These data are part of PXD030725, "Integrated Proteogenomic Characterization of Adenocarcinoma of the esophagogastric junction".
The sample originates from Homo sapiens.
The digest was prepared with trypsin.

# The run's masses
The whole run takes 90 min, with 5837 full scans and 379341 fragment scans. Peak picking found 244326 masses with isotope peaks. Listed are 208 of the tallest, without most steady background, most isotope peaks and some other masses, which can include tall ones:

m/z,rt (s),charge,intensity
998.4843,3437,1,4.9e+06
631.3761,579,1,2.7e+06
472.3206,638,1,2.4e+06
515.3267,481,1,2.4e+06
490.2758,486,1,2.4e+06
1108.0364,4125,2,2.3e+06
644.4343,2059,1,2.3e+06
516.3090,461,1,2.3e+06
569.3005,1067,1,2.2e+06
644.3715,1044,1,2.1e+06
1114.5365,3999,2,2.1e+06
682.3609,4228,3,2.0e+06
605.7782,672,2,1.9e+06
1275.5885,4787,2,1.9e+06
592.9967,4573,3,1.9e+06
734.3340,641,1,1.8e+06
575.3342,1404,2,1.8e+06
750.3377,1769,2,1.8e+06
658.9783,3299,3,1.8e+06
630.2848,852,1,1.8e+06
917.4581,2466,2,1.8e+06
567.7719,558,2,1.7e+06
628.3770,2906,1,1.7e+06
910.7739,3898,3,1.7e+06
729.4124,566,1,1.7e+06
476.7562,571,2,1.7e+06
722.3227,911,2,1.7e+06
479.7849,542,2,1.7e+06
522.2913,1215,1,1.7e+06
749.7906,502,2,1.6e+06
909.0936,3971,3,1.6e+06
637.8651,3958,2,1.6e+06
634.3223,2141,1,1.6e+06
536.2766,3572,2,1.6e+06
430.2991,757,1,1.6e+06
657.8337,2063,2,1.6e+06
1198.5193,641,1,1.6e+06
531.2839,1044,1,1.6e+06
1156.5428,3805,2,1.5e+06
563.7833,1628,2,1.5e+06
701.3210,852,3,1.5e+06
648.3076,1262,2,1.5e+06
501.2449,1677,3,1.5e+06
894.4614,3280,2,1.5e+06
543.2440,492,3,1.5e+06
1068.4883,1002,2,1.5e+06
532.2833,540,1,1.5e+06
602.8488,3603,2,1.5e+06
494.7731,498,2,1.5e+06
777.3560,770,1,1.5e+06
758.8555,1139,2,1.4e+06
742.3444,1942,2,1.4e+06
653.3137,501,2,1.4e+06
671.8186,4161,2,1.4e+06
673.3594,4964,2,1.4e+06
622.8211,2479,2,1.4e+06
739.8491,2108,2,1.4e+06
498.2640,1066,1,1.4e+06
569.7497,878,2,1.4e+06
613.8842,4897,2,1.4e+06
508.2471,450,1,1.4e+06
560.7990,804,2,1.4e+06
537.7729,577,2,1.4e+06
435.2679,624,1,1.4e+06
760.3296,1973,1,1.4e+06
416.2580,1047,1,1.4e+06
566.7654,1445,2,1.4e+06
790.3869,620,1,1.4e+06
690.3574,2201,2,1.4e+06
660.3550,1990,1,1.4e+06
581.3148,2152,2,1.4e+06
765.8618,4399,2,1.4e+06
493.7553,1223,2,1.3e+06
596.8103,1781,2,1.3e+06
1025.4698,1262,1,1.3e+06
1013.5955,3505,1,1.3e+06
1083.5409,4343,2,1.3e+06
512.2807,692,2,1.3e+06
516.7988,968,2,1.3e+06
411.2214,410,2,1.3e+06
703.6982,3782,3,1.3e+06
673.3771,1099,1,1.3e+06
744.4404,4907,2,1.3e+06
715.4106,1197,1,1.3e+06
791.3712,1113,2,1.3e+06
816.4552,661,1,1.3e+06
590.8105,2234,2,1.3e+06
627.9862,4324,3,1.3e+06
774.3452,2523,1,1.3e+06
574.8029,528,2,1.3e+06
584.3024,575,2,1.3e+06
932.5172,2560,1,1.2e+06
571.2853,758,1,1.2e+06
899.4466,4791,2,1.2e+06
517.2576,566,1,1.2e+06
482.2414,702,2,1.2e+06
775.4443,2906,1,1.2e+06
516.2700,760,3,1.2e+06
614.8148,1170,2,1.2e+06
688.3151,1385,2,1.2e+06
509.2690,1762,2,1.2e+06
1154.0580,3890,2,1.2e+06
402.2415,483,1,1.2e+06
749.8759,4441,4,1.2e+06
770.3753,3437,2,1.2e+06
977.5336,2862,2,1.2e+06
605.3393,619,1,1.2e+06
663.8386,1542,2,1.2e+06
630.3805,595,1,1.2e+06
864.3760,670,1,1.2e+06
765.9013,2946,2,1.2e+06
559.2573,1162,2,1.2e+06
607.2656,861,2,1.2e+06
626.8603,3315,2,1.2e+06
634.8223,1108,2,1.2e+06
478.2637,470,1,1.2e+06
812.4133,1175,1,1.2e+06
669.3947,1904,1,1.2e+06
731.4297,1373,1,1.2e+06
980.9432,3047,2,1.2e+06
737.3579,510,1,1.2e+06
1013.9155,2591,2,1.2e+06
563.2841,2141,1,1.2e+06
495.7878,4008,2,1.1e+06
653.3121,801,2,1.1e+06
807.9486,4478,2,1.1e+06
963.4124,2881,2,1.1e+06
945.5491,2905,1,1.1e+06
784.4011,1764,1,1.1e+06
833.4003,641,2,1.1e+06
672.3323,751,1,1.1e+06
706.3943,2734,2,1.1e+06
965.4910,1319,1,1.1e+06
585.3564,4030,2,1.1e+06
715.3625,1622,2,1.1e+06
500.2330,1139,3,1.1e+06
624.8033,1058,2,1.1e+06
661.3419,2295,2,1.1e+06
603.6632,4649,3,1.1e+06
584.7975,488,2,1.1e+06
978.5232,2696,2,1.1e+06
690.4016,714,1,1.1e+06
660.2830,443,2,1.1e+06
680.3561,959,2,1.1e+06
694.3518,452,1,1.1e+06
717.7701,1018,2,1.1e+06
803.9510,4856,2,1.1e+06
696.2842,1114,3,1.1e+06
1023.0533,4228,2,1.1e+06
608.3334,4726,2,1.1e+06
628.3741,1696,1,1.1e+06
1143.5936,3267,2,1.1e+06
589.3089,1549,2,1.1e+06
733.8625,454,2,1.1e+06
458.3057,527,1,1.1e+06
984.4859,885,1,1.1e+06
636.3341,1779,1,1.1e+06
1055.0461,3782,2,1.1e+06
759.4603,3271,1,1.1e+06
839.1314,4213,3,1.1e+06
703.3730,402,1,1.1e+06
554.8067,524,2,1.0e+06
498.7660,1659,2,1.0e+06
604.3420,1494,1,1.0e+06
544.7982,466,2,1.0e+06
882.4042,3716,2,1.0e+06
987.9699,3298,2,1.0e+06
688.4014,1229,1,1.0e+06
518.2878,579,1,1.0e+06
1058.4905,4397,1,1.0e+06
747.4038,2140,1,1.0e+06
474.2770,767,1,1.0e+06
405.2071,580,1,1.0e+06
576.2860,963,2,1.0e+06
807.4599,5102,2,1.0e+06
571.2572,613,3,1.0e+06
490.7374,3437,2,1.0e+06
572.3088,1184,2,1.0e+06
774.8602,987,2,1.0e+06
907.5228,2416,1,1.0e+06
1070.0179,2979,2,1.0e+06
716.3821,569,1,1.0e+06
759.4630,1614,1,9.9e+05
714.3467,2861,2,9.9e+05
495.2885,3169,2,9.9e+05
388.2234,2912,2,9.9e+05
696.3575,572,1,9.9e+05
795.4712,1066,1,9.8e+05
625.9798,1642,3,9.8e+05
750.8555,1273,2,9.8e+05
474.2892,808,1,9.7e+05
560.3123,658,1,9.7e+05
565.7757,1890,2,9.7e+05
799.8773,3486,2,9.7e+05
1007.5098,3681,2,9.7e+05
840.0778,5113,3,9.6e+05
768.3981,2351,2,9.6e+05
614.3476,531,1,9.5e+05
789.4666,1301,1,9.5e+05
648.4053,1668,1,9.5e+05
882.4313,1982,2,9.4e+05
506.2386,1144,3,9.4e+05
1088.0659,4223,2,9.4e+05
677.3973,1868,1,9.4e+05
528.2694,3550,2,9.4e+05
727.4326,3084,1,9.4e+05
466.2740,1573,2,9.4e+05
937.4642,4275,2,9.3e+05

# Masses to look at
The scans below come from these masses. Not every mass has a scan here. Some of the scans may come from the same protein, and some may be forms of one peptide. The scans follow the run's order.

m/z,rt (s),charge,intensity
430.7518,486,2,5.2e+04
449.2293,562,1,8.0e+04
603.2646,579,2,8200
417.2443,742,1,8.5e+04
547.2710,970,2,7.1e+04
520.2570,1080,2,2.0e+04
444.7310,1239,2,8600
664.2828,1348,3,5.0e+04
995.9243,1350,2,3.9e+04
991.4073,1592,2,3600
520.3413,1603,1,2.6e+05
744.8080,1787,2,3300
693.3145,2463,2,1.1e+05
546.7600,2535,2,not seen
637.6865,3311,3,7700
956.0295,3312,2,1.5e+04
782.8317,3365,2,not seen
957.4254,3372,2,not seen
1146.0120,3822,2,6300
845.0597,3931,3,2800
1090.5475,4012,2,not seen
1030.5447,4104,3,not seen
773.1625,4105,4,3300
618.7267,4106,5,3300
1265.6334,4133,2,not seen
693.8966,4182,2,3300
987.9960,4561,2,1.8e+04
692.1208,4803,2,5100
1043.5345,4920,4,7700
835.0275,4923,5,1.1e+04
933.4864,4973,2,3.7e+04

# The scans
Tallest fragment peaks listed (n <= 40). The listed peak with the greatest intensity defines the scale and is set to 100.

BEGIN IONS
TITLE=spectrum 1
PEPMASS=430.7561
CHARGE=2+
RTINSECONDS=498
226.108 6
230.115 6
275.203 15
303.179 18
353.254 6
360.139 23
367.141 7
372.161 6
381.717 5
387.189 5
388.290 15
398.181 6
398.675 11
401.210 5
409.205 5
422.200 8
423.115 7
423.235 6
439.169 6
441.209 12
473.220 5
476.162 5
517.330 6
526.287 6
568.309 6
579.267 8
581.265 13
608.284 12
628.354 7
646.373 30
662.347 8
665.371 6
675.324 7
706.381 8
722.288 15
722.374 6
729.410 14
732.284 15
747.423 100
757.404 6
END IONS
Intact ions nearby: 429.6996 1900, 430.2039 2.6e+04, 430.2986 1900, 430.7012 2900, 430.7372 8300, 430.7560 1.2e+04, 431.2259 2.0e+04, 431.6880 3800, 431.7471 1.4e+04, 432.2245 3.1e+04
Peptide: LTEELKK
Estimated confidence: very high, 99%
Protein: Acetyl-coenzyme A synthetase, cytoplasmic (ACSS2, Q9NR19) (or a close relative)
Peak labels:
- y2, 275.203
- y3, 388.290
- y4, 517.330
- y5, 646.373
- y6, 747.423
- b4, 473.220
- y5-18, 628.354
- y6-18, 729.410
- internal TEE, 360.139

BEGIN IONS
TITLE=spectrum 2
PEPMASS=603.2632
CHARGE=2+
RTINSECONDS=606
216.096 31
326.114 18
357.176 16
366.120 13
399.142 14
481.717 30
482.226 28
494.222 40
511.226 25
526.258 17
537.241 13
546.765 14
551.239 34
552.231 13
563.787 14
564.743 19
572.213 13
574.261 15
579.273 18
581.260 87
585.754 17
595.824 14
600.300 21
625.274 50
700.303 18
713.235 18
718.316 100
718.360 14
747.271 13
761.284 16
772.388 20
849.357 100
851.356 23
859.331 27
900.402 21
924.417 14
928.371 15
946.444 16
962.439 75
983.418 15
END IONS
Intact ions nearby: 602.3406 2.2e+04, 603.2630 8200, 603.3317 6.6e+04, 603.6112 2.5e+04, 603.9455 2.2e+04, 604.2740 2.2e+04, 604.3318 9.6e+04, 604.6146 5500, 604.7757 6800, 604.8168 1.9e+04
Peptide: NEIMHSSEMK
Estimated confidence: very high, 99%
Protein: Uncharacterized protein CXorf38 (CXorf38, Q8TB03)
Peak labels:
- y4, 494.222
- y5, 581.260
- y6, 718.316
- y7, 849.357
- y8, 962.439
- b3, 357.176
- b5, 625.274
- b8, 928.371
- y6-18, 700.303
- y9-18^2, 537.241
- a2, 216.096

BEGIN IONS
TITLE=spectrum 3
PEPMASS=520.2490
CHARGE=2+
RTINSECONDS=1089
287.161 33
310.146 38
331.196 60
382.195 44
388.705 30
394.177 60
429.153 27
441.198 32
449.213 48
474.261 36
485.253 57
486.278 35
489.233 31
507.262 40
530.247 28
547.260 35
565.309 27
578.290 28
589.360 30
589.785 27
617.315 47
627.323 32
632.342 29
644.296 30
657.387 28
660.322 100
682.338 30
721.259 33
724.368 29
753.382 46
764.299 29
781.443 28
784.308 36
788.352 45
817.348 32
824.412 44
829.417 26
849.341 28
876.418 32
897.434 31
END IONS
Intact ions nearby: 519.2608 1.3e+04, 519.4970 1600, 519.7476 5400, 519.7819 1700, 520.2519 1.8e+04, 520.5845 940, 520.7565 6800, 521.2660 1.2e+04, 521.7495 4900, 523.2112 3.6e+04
Peptide: AADFQLHTH
Estimated confidence: very low, 30%
Other candidates: YESLTDPSK, very low, 5%; another sequence or form, moderate, 65%
Another sequence also explains some of the peaks.
Protein: Non-selective voltage-gated ion channel VDAC3 (VDAC3, Q9Y277), if the peptide is right
Peak labels for the first candidate:
- y3, 394.177
- y4, 507.262
- y7, 897.434
- y7^2, 449.213
- y5-18, 617.315

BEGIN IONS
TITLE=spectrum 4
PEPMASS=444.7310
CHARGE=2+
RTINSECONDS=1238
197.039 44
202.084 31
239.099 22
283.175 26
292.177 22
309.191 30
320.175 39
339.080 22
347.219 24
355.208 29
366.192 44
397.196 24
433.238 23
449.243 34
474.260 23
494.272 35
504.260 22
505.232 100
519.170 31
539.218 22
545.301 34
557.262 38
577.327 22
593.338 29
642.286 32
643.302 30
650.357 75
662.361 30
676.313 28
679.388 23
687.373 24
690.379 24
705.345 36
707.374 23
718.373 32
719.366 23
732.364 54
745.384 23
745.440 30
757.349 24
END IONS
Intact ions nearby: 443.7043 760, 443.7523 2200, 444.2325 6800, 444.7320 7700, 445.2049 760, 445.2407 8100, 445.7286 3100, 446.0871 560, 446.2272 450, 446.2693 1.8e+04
Peptide: GVVHTVGGY
Estimated confidence: very high, 98%
Protein: Acetyl-coenzyme A synthetase, cytoplasmic (ACSS2, Q9NR19)
Peak labels:
- y2, 239.099
- y7, 732.364
- b5, 494.272
- b6, 593.338
- b7, 650.357
- b8, 707.374
- a8, 679.388

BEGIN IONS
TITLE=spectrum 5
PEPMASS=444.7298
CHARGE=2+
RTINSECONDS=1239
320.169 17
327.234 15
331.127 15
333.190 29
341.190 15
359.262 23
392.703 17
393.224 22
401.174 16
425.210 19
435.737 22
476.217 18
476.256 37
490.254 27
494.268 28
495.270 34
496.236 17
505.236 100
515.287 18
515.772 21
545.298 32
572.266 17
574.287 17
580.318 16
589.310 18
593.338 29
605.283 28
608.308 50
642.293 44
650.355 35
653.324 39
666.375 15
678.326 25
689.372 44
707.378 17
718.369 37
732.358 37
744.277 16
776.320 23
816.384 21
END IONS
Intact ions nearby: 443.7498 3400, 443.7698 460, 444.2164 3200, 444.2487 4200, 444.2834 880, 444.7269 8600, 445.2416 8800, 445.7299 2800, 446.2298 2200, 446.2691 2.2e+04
Same precursor as scan 4 and at about the same time. Shared peaks include that scan's b5, b6, b7, b8 and y7.
Peptide: GVVHTVGGY
Estimated confidence: very high, 99%
Protein: Acetyl-coenzyme A synthetase, cytoplasmic (ACSS2, Q9NR19)
Peak labels:
- y5, 496.236
- y7, 732.358
- b4, 393.224
- b5, 494.268
- b6, 593.338
- b7, 650.355
- b8, 707.378
- b5-18, 476.256
- b8-18, 689.372

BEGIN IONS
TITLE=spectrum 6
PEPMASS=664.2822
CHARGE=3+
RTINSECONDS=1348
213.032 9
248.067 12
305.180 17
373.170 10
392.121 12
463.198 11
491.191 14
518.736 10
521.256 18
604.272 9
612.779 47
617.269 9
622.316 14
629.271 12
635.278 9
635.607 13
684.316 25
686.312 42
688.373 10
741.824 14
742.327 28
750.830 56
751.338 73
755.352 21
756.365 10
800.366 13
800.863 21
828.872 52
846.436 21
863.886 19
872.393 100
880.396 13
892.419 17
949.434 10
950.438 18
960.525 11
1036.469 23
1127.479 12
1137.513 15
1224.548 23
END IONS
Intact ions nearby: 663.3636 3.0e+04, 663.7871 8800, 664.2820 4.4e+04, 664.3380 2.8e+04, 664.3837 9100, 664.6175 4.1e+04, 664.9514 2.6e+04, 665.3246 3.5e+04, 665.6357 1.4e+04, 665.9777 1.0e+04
Peptide: SC(+57.02)SGVEFSTSGHAYTDTGK
Estimated confidence: very high, 99%
Protein: Non-selective voltage-gated ion channel VDAC3 (VDAC3, Q9Y277)
Peak labels:
- y3, 305.180
- y5, 521.256
- y6, 684.316
- y7, 755.352
- y8, 892.419
- y9, 949.434
- y10, 1036.469
- y10^2, 518.736
- y11, 1137.513
- y12, 1224.548
- y12^2, 612.779
- y13^2, 686.312
- y14^2, 750.830
- y15^2, 800.366
- y16^2, 828.872
- y17^2, 872.393
- b2, 248.067
- b4, 392.121
- b5, 491.191
- y14-18^2, 741.824
- y14-17^2, 742.327
- y17-17^2, 863.886
- a5, 463.198
- internal SGVE, 373.170
- y14^2+i, 751.338
- y15^2+i, 800.863

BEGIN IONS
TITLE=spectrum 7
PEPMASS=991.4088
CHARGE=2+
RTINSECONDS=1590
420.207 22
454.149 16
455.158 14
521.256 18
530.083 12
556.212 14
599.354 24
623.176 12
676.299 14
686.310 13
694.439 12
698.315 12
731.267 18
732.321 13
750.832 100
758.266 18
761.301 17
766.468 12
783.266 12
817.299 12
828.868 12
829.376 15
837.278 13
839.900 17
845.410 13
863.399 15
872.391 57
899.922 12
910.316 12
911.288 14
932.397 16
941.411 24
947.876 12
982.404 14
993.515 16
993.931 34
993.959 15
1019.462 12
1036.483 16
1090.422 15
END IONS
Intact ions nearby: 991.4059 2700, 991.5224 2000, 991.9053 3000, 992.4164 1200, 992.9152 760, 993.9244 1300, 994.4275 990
Compared with scan 6, the neutral mass is about 9.02 Da lighter. The peaks in common include scan 6's y5, y13^2, y14^2, y16^2 and y17^2.
Peptide: SC(+47.98)SGVEFSTSGHAYTDTGK
Estimated confidence: high, 90%
Protein: Non-selective voltage-gated ion channel VDAC3 (VDAC3, Q9Y277)
Peak labels:
- y4, 420.207
- y5, 521.256
- y13^2, 686.310
- y14^2, 750.832
- y16^2, 828.868
- y17^2, 872.391
- y18^2, 947.876
- b7, 758.266
- y9-17, 932.397
- y17-18^2, 863.399
- parent-18^2, 982.404
- y16^2+i, 829.376

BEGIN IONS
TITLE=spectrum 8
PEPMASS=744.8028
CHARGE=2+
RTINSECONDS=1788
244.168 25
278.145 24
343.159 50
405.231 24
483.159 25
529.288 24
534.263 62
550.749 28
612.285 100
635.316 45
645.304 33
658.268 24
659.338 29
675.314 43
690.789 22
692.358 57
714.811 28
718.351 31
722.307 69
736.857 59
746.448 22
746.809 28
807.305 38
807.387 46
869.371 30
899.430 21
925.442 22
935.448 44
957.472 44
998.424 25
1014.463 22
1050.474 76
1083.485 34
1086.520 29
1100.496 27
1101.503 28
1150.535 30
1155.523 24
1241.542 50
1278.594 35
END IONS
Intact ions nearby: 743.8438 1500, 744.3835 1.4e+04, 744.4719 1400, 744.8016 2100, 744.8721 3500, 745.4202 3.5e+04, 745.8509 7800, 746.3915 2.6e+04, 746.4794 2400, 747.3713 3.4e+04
Peptide: SC(+57.02)SGVEFSTSGHAY
Estimated confidence: high, 85%
Other candidates: another sequence or form, very low, 15%
Protein: Non-selective voltage-gated ion channel VDAC3 (VDAC3, Q9Y277)
Peak labels:
- y7, 722.307
- y8, 869.371
- y9, 998.424
- y12, 1241.542

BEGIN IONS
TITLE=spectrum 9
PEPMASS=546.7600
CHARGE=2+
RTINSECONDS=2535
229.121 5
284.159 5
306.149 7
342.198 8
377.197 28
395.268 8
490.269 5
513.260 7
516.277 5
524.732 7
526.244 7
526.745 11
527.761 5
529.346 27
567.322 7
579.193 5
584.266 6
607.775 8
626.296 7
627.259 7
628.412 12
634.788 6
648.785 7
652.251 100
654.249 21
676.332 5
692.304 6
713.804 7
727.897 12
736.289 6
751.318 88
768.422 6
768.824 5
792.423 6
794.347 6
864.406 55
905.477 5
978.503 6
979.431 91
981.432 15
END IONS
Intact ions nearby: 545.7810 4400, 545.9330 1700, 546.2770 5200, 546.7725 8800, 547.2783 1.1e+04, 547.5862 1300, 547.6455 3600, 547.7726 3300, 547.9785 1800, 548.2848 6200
Peptide: IDLVC(+57.02)DAMR
Estimated confidence: very high, 99%
Protein: Elongator complex protein 1 (ELP1, O95163)
Peak labels:
- y3, 377.197
- y5, 652.251
- y6, 751.318
- y7, 864.406
- y8, 979.431
- b2, 229.121
- b3, 342.198

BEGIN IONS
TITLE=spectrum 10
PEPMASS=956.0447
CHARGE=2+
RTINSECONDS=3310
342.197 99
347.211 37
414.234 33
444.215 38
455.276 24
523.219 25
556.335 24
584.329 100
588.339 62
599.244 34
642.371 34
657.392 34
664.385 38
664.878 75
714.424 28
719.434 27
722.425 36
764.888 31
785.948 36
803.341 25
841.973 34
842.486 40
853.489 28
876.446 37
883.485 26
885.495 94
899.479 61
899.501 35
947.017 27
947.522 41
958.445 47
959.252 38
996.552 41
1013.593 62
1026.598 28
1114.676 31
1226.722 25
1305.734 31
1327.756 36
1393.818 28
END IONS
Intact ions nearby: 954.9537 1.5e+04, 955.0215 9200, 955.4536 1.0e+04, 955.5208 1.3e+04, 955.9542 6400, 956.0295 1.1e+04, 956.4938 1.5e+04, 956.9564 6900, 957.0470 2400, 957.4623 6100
Peptide: LDIIETNVKPSILEAQK
Estimated confidence: very high, 99%
Protein: Elongator complex protein 1 (ELP1, O95163)
Peak labels:
- y5, 588.339
- y8, 885.495
- y9, 1013.593
- y11, 1226.722
- y12, 1327.756
- y12^2, 664.385
- y15^2, 841.973
- y16^2, 899.501
- b3, 342.197
- b5, 584.329
- b9, 1026.598
- b12-18, 1305.734
- a5, 556.335
- parent-17^2, 947.522

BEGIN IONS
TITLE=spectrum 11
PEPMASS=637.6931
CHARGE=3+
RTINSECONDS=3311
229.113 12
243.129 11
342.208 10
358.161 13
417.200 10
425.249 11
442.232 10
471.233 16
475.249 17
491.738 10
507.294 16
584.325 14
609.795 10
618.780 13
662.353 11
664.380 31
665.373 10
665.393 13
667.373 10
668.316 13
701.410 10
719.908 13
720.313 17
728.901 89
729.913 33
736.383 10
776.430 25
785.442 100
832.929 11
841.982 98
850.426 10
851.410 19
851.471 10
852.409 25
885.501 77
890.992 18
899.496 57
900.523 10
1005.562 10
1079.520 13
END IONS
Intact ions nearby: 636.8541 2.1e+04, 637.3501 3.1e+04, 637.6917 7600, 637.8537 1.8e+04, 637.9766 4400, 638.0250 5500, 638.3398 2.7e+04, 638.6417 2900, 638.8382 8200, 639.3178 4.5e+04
The same neutral mass as scan 10, in a different charge state and at about the same time. Shared peaks include that scan's b5, y8, y12^2, y15^2 and y16^2.
Peptide: LDIIETNVKPSILEAQK
Estimated confidence: very high, 99%
Protein: Elongator complex protein 1 (ELP1, O95163)
Peak labels:
- y4, 475.249
- y6, 701.410
- y8, 885.501
- y9^2, 507.294
- y12^2, 664.380
- y13^2, 728.901
- y14^2, 785.442
- y15^2, 841.982
- y16^2, 899.496
- b2, 229.113
- b5, 584.325
- y6-18^2, 342.208
- y14-18^2, 776.430
- y16-17^2, 890.992

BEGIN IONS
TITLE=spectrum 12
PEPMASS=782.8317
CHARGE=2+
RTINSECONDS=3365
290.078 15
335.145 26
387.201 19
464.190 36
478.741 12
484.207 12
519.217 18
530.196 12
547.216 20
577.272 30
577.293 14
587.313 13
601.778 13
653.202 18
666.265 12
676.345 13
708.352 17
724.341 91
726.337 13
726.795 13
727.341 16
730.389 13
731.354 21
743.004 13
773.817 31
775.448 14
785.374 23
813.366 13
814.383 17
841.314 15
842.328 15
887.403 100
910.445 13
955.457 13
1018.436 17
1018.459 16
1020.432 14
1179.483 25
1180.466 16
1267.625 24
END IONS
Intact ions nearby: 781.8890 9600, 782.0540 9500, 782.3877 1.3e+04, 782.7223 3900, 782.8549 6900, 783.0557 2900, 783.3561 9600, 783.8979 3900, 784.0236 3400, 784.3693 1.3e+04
Peptide: LGSEC(+57.02)MYFLEC(+57.02)R
Estimated confidence: very high, 99%
Protein: E3 ubiquitin-protein ligase RNF14 (RNF14, Q9UBS8)
Peak labels:
- y2, 335.145
- y3, 464.190
- y4, 577.272
- y5, 724.341
- y6, 887.403
- y7, 1018.436
- b5, 547.216
- b7, 841.314
- a5, 519.217
- parent-18^2, 773.817
- internal EC(+57.02), 290.078

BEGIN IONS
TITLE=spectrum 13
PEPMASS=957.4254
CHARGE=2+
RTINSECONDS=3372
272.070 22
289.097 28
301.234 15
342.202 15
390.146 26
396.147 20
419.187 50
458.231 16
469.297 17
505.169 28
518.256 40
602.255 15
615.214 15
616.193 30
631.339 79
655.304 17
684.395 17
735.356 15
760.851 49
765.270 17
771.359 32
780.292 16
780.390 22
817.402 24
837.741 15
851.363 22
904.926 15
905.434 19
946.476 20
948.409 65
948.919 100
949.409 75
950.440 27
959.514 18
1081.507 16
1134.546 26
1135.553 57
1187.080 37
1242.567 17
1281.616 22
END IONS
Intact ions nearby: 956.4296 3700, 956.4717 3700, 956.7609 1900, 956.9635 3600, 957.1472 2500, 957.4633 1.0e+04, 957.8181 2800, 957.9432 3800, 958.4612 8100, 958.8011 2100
Peptide: QC(+57.02)TDQFGMDTVLVEDR
Estimated confidence: very high, 99%
Protein: Glycosaminoglycan xylosylkinase (FAM20B, O75063)
Peak labels:
- y3, 419.187
- y4, 518.256
- y5, 631.339
- y8, 946.476
- y10, 1134.546
- y11, 1281.616
- b2, 289.097
- b3, 390.146
- b4, 505.169
- b6, 780.292
- b2-17, 272.070
- b5-18, 615.214
- b5-17, 616.193
- parent-18^2, 948.409
- parent-17^2, 948.919
- internal LVE, 342.202

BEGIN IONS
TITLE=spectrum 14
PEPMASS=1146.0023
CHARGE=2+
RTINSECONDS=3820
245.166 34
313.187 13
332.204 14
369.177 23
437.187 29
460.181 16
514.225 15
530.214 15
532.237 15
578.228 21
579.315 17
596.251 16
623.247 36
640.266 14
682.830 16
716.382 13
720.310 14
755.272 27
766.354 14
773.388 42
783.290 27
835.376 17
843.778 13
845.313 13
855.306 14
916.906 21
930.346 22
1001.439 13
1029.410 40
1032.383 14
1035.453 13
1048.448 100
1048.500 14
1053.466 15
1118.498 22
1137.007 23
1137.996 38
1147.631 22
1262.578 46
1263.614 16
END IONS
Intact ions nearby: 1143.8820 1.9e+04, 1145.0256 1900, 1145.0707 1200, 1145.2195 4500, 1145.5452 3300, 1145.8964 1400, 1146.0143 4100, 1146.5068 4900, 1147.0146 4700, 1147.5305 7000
Peptide: GEC(+57.02)LYC(+57.02)FVTLC(+57.02)DGHTFSPK
Estimated confidence: very high, 99%
Protein: Acetyl-coenzyme A synthetase, cytoplasmic (ACSS2, Q9NR19)
Peak labels:
- y5, 579.315
- y6, 716.382
- y7, 773.388
- y9, 1048.448
- y11, 1262.578
- b4, 460.181
- b5, 623.247
- b6, 783.290
- b7, 930.346
- b8, 1029.410
- y3-18, 313.187
- parent-18^2, 1137.007

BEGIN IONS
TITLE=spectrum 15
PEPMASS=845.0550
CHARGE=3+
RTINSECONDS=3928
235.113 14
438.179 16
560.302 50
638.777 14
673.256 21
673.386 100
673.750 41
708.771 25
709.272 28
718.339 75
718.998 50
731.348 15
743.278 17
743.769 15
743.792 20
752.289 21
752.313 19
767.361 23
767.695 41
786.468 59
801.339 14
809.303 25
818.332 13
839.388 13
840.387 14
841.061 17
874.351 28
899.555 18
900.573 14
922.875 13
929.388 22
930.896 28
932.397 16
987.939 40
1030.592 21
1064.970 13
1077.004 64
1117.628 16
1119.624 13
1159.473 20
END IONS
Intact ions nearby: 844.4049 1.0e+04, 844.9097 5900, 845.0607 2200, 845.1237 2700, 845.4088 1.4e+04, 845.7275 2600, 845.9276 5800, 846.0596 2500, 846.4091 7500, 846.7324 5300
Peptide: HHYESFQDDEGASMLILLDNAK
Estimated confidence: high, 90%
Protein: Glycosaminoglycan xylosylkinase (FAM20B, O75063)
Peak labels:
- y5, 560.302
- y6, 673.386
- y7, 786.468
- y8, 899.555
- y9, 1030.592
- y10, 1117.628
- b7, 929.388
- b11^2, 673.256
- b12^2, 708.771
- b13^2, 752.289
- b15^2, 874.351
- b16^2, 930.896
- b13-18^2, 743.278
- b13-17^2, 743.769
- b14-17^2, 809.303
- parent-17^3, 839.388
- b12^2+i, 709.272

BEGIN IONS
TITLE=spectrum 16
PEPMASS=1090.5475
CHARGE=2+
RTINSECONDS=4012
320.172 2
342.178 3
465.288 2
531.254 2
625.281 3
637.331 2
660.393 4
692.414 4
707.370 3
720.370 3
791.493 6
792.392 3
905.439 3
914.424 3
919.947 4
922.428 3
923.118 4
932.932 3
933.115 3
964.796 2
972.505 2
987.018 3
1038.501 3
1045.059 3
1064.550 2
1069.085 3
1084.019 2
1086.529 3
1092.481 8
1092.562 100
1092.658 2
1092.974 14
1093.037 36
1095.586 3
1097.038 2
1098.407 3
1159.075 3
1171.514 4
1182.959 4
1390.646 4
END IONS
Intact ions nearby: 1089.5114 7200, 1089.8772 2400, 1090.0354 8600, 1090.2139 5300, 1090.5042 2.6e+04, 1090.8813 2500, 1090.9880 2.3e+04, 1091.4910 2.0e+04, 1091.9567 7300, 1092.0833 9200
Peptide: IGALHSIVFAGFSSESLC(+57.02)ER
Estimated confidence: low, 60%
Other candidates: another sequence or form, low, 40%
Protein: Acetyl-coenzyme A synthetase, cytoplasmic (ACSS2, Q9NR19), if the peptide is right
Peak labels:
- y10, 1171.514
- b7, 692.414
- b8, 791.493
- y14-18^2, 792.392

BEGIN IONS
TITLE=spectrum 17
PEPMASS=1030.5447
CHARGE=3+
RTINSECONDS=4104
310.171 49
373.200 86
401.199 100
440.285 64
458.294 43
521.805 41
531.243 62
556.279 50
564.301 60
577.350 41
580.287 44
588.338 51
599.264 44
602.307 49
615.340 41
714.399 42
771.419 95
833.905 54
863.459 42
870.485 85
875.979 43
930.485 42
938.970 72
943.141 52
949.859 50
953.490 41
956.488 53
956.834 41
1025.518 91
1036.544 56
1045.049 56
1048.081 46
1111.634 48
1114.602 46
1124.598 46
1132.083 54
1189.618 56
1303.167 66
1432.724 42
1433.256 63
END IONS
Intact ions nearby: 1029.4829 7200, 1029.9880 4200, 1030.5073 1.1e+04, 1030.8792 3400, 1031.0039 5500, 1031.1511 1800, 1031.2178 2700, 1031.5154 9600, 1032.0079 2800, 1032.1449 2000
Peptide: LLSTAEVESALVEHEAVAEAAVVGHPHPVK
Estimated confidence: high, 90%
Protein: Acetyl-coenzyme A synthetase, cytoplasmic (ACSS2, Q9NR19)
Peak labels:
- y5, 577.350
- y7, 771.419
- y8, 870.485
- y11, 1111.634
- y18^2, 938.970
- y20^2, 1045.049
- b6, 615.340
- b7, 714.399
- b9, 930.485
- b11, 1114.602
- b20^2, 1025.518
- y20-17^2, 1036.544
- internal TAEV, 401.199

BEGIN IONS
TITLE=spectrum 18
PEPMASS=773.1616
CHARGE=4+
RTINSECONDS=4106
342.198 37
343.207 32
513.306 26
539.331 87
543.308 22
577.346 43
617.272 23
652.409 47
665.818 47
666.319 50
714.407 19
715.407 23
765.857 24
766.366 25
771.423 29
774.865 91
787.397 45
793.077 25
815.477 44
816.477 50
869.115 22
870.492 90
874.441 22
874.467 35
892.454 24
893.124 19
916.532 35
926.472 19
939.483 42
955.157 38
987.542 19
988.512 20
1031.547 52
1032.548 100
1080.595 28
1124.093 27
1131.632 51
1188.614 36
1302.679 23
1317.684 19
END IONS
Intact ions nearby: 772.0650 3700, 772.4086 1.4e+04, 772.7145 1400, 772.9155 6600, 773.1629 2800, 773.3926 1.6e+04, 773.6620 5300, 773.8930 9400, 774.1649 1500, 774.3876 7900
The same neutral mass as scan 17, at another charge and at about the same time. Recurring here: scan 17's b7, y5, y7 and y8.
Peptide: LLSTAEVESALVEHEAVAEAAVVGHPHPVK
Estimated confidence: high, 90%
Protein: Acetyl-coenzyme A synthetase, cytoplasmic (ACSS2, Q9NR19)
Peak labels:
- y5, 577.346
- y7, 771.423
- y8, 870.492
- y17^2, 874.467
- y19^2, 988.512
- y21^2, 1080.595
- y22^2, 1124.093
- y25^2, 1302.679
- y26^3, 892.454
- y28^3, 955.157
- b7, 714.407
- b24^2, 1188.614

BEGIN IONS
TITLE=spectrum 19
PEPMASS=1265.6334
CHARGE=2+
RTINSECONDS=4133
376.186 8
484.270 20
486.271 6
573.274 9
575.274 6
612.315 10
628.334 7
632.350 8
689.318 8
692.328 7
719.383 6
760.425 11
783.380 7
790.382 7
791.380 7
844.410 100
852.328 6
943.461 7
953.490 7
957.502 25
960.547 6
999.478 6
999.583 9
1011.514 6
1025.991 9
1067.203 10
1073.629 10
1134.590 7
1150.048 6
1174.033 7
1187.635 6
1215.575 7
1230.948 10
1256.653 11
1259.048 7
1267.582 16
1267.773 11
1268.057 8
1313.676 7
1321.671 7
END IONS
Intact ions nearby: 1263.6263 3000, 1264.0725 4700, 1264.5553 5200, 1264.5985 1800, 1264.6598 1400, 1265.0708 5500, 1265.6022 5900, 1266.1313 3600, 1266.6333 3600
Peptide: LQEIYLQAEEQEVLPEELSNR
Estimated confidence: high, 90%
Protein: Uncharacterized protein CXorf38 (CXorf38, Q8TB03)
Peak labels:
- y7, 844.410
- y8, 957.502
- y11, 1313.676
- b4, 484.270
- b6, 760.425
- parent-18^2, 1256.653

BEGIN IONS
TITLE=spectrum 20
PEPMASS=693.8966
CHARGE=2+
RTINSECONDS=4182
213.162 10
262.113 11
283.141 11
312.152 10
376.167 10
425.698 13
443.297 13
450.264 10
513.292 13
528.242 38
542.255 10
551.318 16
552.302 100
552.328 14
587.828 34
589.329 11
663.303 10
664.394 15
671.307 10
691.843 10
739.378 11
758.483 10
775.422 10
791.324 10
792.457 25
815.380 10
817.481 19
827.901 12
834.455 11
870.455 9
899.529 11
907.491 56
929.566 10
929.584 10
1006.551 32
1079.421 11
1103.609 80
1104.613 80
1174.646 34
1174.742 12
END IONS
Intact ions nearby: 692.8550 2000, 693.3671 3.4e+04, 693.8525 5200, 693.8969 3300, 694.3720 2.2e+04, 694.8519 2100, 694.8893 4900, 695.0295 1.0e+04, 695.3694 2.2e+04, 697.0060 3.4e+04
Peptide: LVAPVPPGAAPANGR
Estimated confidence: high, 90%
Protein: Protein FAM83A (FAM83A, Q86UY5)
Peak labels:
- y10, 907.491
- y11, 1006.551
- y12, 1103.609
- y12^2, 552.302
- y13, 1174.646
- y13^2, 587.828
- b2, 213.162
- internal PAN, 283.141
- y12+i, 1104.613

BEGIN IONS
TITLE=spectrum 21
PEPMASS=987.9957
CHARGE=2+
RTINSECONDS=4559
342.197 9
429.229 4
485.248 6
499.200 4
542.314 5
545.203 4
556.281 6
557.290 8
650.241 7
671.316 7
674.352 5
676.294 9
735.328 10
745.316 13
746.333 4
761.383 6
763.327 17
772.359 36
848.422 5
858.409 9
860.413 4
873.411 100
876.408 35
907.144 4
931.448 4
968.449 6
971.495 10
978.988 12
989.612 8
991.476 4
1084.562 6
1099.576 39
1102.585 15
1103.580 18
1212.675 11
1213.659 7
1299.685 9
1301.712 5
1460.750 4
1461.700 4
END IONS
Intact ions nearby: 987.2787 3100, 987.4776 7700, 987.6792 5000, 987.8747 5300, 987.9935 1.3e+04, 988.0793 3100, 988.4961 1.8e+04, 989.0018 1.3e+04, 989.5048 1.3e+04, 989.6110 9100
Peptide: ILDSSC(+57.02)SLLITTDAFYR
Estimated confidence: very high, 99%
Protein: Acetyl-coenzyme A synthetase, cytoplasmic (ACSS2, Q9NR19)
Peak labels:
- y3, 485.248
- y4, 556.281
- y5, 671.316
- y6, 772.359
- y7, 873.411
- y9, 1099.576
- y10, 1212.675
- y11, 1299.685
- y16^2, 931.448
- b3, 342.197
- b4, 429.229
- b6, 676.294
- b7, 763.327
- b8, 876.408
- b10, 1102.585
- b7-18, 745.316
- b8-18, 858.409
- b9-18, 971.495
- b10-18, 1084.562
- a7, 735.328
- parent-18^2, 978.988
- b10+i, 1103.580

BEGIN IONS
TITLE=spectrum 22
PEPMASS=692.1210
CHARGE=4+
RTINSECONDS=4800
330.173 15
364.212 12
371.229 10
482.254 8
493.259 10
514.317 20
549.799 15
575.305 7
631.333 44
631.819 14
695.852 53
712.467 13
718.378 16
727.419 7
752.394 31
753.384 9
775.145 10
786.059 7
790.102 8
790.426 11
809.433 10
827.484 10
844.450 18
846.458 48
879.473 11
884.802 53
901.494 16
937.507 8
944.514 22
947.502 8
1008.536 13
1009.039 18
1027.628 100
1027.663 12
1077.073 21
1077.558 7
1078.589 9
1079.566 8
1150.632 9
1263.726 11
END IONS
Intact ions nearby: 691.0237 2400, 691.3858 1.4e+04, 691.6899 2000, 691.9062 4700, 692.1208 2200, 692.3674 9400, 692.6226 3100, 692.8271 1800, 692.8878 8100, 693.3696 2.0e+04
Peptide: unassigned

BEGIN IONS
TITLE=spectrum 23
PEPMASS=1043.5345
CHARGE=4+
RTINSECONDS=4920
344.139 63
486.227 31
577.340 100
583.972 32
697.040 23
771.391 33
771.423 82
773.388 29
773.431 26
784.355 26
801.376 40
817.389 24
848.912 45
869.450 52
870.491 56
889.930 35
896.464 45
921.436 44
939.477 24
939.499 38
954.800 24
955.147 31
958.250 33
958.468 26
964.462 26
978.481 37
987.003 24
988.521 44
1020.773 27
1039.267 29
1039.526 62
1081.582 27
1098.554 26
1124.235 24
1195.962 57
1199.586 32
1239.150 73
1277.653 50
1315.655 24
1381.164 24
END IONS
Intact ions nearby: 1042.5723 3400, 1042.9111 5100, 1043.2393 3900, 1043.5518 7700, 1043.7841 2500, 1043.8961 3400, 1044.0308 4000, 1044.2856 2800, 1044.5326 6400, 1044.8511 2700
Against scan 18, the neutral mass is about 1081.49 Da heavier. The peaks in common include scan 18's y5, y7, y8, y19^2 and y28^3.
Peptide: IDDMLNVSGHLLSTAEVESALVEHEAVAEAAVVGHPHPVK
Estimated confidence: high, 90%
Protein: Acetyl-coenzyme A synthetase, cytoplasmic (ACSS2, Q9NR19)
Peak labels:
- y5, 577.340
- y7, 771.423
- y8, 870.491
- y19^2, 988.521
- y20^3, 697.040
- y28^3, 955.147
- y33^3, 1124.235
- b3, 344.139
- b7, 801.376
- b16^2, 848.912
- b21^2, 1098.554
- b26^2, 1381.164
- b7-17, 784.355
- b17-17^2, 889.930
- parent-17^4, 1039.267
- parent-17^4+i, 1039.526

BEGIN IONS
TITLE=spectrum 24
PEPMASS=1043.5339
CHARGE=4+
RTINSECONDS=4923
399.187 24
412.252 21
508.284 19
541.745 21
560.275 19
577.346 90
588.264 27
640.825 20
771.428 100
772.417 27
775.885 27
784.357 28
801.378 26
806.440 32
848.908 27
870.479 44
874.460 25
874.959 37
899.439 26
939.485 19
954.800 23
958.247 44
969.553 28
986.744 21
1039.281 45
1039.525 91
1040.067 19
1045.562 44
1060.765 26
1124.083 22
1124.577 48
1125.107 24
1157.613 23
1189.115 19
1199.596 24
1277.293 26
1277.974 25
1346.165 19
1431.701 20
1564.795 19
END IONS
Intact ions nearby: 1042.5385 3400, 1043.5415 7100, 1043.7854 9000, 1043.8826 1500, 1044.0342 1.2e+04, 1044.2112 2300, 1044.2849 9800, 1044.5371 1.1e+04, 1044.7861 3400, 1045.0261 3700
Same precursor as scan 23 and at about the same time. Shared peaks include scan 23's b7, b16^2, y5, y7 and y8.
Peptide: IDDMLNVSGHLLSTAEVESALVEHEAVAEAAVVGHPHPVK
Estimated confidence: high, 90%
Protein: Acetyl-coenzyme A synthetase, cytoplasmic (ACSS2, Q9NR19)
Peak labels:
- y5, 577.346
- y7, 771.428
- y8, 870.479
- y9, 969.553
- y17^2, 874.460
- y22^2, 1124.083
- b5, 588.264
- b7, 801.378
- b10^2, 541.745
- b16^2, 848.908
- b7-17, 784.357
- b15-17^2, 775.885
- parent-17^4, 1039.281
- y17^2+i, 874.959
- parent-17^4+i, 1039.525
- y22^2+i, 1124.577

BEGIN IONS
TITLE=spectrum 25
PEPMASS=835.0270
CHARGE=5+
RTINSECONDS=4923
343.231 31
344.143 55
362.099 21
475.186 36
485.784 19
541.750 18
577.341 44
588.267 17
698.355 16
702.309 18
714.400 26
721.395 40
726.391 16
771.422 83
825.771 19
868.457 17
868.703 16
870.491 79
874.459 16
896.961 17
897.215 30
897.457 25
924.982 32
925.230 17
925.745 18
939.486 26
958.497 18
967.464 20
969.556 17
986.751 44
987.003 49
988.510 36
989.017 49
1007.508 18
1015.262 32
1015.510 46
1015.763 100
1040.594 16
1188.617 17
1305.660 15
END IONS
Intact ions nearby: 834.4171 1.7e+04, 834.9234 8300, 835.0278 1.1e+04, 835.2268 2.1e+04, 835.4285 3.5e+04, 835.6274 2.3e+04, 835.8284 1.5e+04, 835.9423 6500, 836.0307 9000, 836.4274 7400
Same neutral mass as scan 24, in a different charge state and at about the same time. Recurring here: scan 24's b5, b10^2, y5, y7, y8, y9 and y17^2.
Peptide: IDDMLNVSGHLLSTAEVESALVEHEAVAEAAVVGHPHPVK
Estimated confidence: high, 90%
Protein: Acetyl-coenzyme A synthetase, cytoplasmic (ACSS2, Q9NR19)
Peak labels:
- y3, 343.231
- y5, 577.341
- y6, 714.400
- y7, 771.422
- y8, 870.491
- y9, 969.556
- y10, 1040.594
- y17^2, 874.459
- y19^2, 988.510
- y23^2, 1188.617
- y24^3, 825.771
- b3, 344.143
- b4, 475.186
- b5, 588.267
- b6, 702.309
- b10^2, 541.750
- b13^2, 698.355
- internal DDM, 362.099
- y19^2+i, 989.017

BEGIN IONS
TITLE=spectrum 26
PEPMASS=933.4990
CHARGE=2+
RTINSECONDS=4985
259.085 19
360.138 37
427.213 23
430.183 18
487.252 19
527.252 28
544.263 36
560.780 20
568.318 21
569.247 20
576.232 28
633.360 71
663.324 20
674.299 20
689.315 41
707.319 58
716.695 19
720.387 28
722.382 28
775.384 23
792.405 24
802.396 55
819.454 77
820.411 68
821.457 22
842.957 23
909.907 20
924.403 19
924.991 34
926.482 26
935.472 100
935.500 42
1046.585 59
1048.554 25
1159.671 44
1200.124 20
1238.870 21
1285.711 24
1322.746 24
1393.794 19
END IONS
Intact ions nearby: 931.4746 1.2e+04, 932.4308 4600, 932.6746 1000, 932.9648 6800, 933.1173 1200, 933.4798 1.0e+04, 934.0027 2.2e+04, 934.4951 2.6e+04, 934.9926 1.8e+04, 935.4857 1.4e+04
Peptide: EETLAYLNIVSPFELK
Estimated confidence: very high, 99%
Protein: E3 ubiquitin-protein ligase RNF14 (RNF14, Q9UBS8)
Peak labels:
- y5, 633.360
- y6, 720.387
- y7, 819.454
- y9, 1046.585
- y10, 1159.671
- y11, 1322.746
- y12, 1393.794
- b3, 360.138
- b5, 544.263
- b6, 707.319
- b7, 820.411
- b6-18, 689.315
- b7-18, 802.396
- parent-17^2, 924.991
- internal PFEL, 487.252

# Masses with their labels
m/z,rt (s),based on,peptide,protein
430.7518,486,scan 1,LTEELKK,ACSS2 (or a close relative)
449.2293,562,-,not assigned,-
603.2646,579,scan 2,NEIMHSSEMK,CXorf38
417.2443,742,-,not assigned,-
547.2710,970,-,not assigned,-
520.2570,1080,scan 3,AADFQLHTH (only a guess),"VDAC3, if the peptide is right"
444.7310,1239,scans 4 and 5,GVVHTVGGY,ACSS2
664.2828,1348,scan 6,SC(+57.02)SGVEFSTSGHAYTDTGK,VDAC3
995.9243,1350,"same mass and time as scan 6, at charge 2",SC(+57.02)SGVEFSTSGHAYTDTGK,VDAC3
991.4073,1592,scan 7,SC(+47.98)SGVEFSTSGHAYTDTGK,VDAC3
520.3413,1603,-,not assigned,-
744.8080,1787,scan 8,SC(+57.02)SGVEFSTSGHAY,VDAC3
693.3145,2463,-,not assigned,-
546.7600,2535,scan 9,IDLVC(+57.02)DAMR,ELP1
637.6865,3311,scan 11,LDIIETNVKPSILEAQK,ELP1
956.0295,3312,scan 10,LDIIETNVKPSILEAQK,ELP1
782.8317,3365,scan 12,LGSEC(+57.02)MYFLEC(+57.02)R,RNF14
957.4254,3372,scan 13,QC(+57.02)TDQFGMDTVLVEDR,FAM20B
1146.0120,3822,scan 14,GEC(+57.02)LYC(+57.02)FVTLC(+57.02)DGHTFSPK,ACSS2
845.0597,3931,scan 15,HHYESFQDDEGASMLILLDNAK,FAM20B
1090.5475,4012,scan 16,IGALHSIVFAGFSSESLC(+57.02)ER (uncertain),"ACSS2, if the peptide is right"
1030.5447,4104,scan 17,LLSTAEVESALVEHEAVAEAAVVGHPHPVK,ACSS2
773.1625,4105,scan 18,LLSTAEVESALVEHEAVAEAAVVGHPHPVK,ACSS2
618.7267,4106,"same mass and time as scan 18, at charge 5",LLSTAEVESALVEHEAVAEAAVVGHPHPVK,ACSS2
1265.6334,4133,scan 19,LQEIYLQAEEQEVLPEELSNR,CXorf38
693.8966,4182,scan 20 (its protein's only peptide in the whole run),LVAPVPPGAAPANGR,FAM83A (rests on one peptide)
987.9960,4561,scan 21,ILDSSC(+57.02)SLLITTDAFYR,ACSS2
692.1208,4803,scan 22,not assigned,-
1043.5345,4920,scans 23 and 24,IDDMLNVSGHLLSTAEVESALVEHEAVAEAAVVGHPHPVK,ACSS2
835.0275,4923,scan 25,IDDMLNVSGHLLSTAEVESALVEHEAVAEAAVVGHPHPVK,ACSS2
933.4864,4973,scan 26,EETLAYLNIVSPFELK,RNF14

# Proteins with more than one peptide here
- Scans 1, 4, 5, 14, 17, 18, 21, 23, 24 and 25: 6 peptides of Acetyl-coenzyme A synthetase, cytoplasmic (ACSS2, Q9NR19). These scans cover residues 203-219, 325-333 and 568-633 of its 701 residues. 1 of the peptides could also come from a close relative. Scan 16 may belong here too.
- Scans 2 and 19: 2 peptides of Uncharacterized protein CXorf38 (CXorf38, Q8TB03). These scans cover residues 163-172 and 251-271 of its 319 residues.
- Scans 6, 7 and 8: 2 peptides of Non-selective voltage-gated ion channel VDAC3 (VDAC3, Q9Y277). These scans cover residues 35-53 of its 283 residues. Scan 3 may belong here too.
- Scans 9, 10 and 11: 2 peptides of Elongator complex protein 1 (ELP1, O95163). These scans cover residues 816-824 and 1102-1118 of its 1332 residues.
- Scans 12 and 26: 2 peptides of E3 ubiquitin-protein ligase RNF14 (RNF14, Q9UBS8). These scans cover residues 132-147 and 228-239 of its 474 residues.
- Scans 13 and 15: 2 peptides of Glycosaminoglycan xylosylkinase (FAM20B, O75063). These scans cover residues 291-312 and 388-403 of its 409 residues.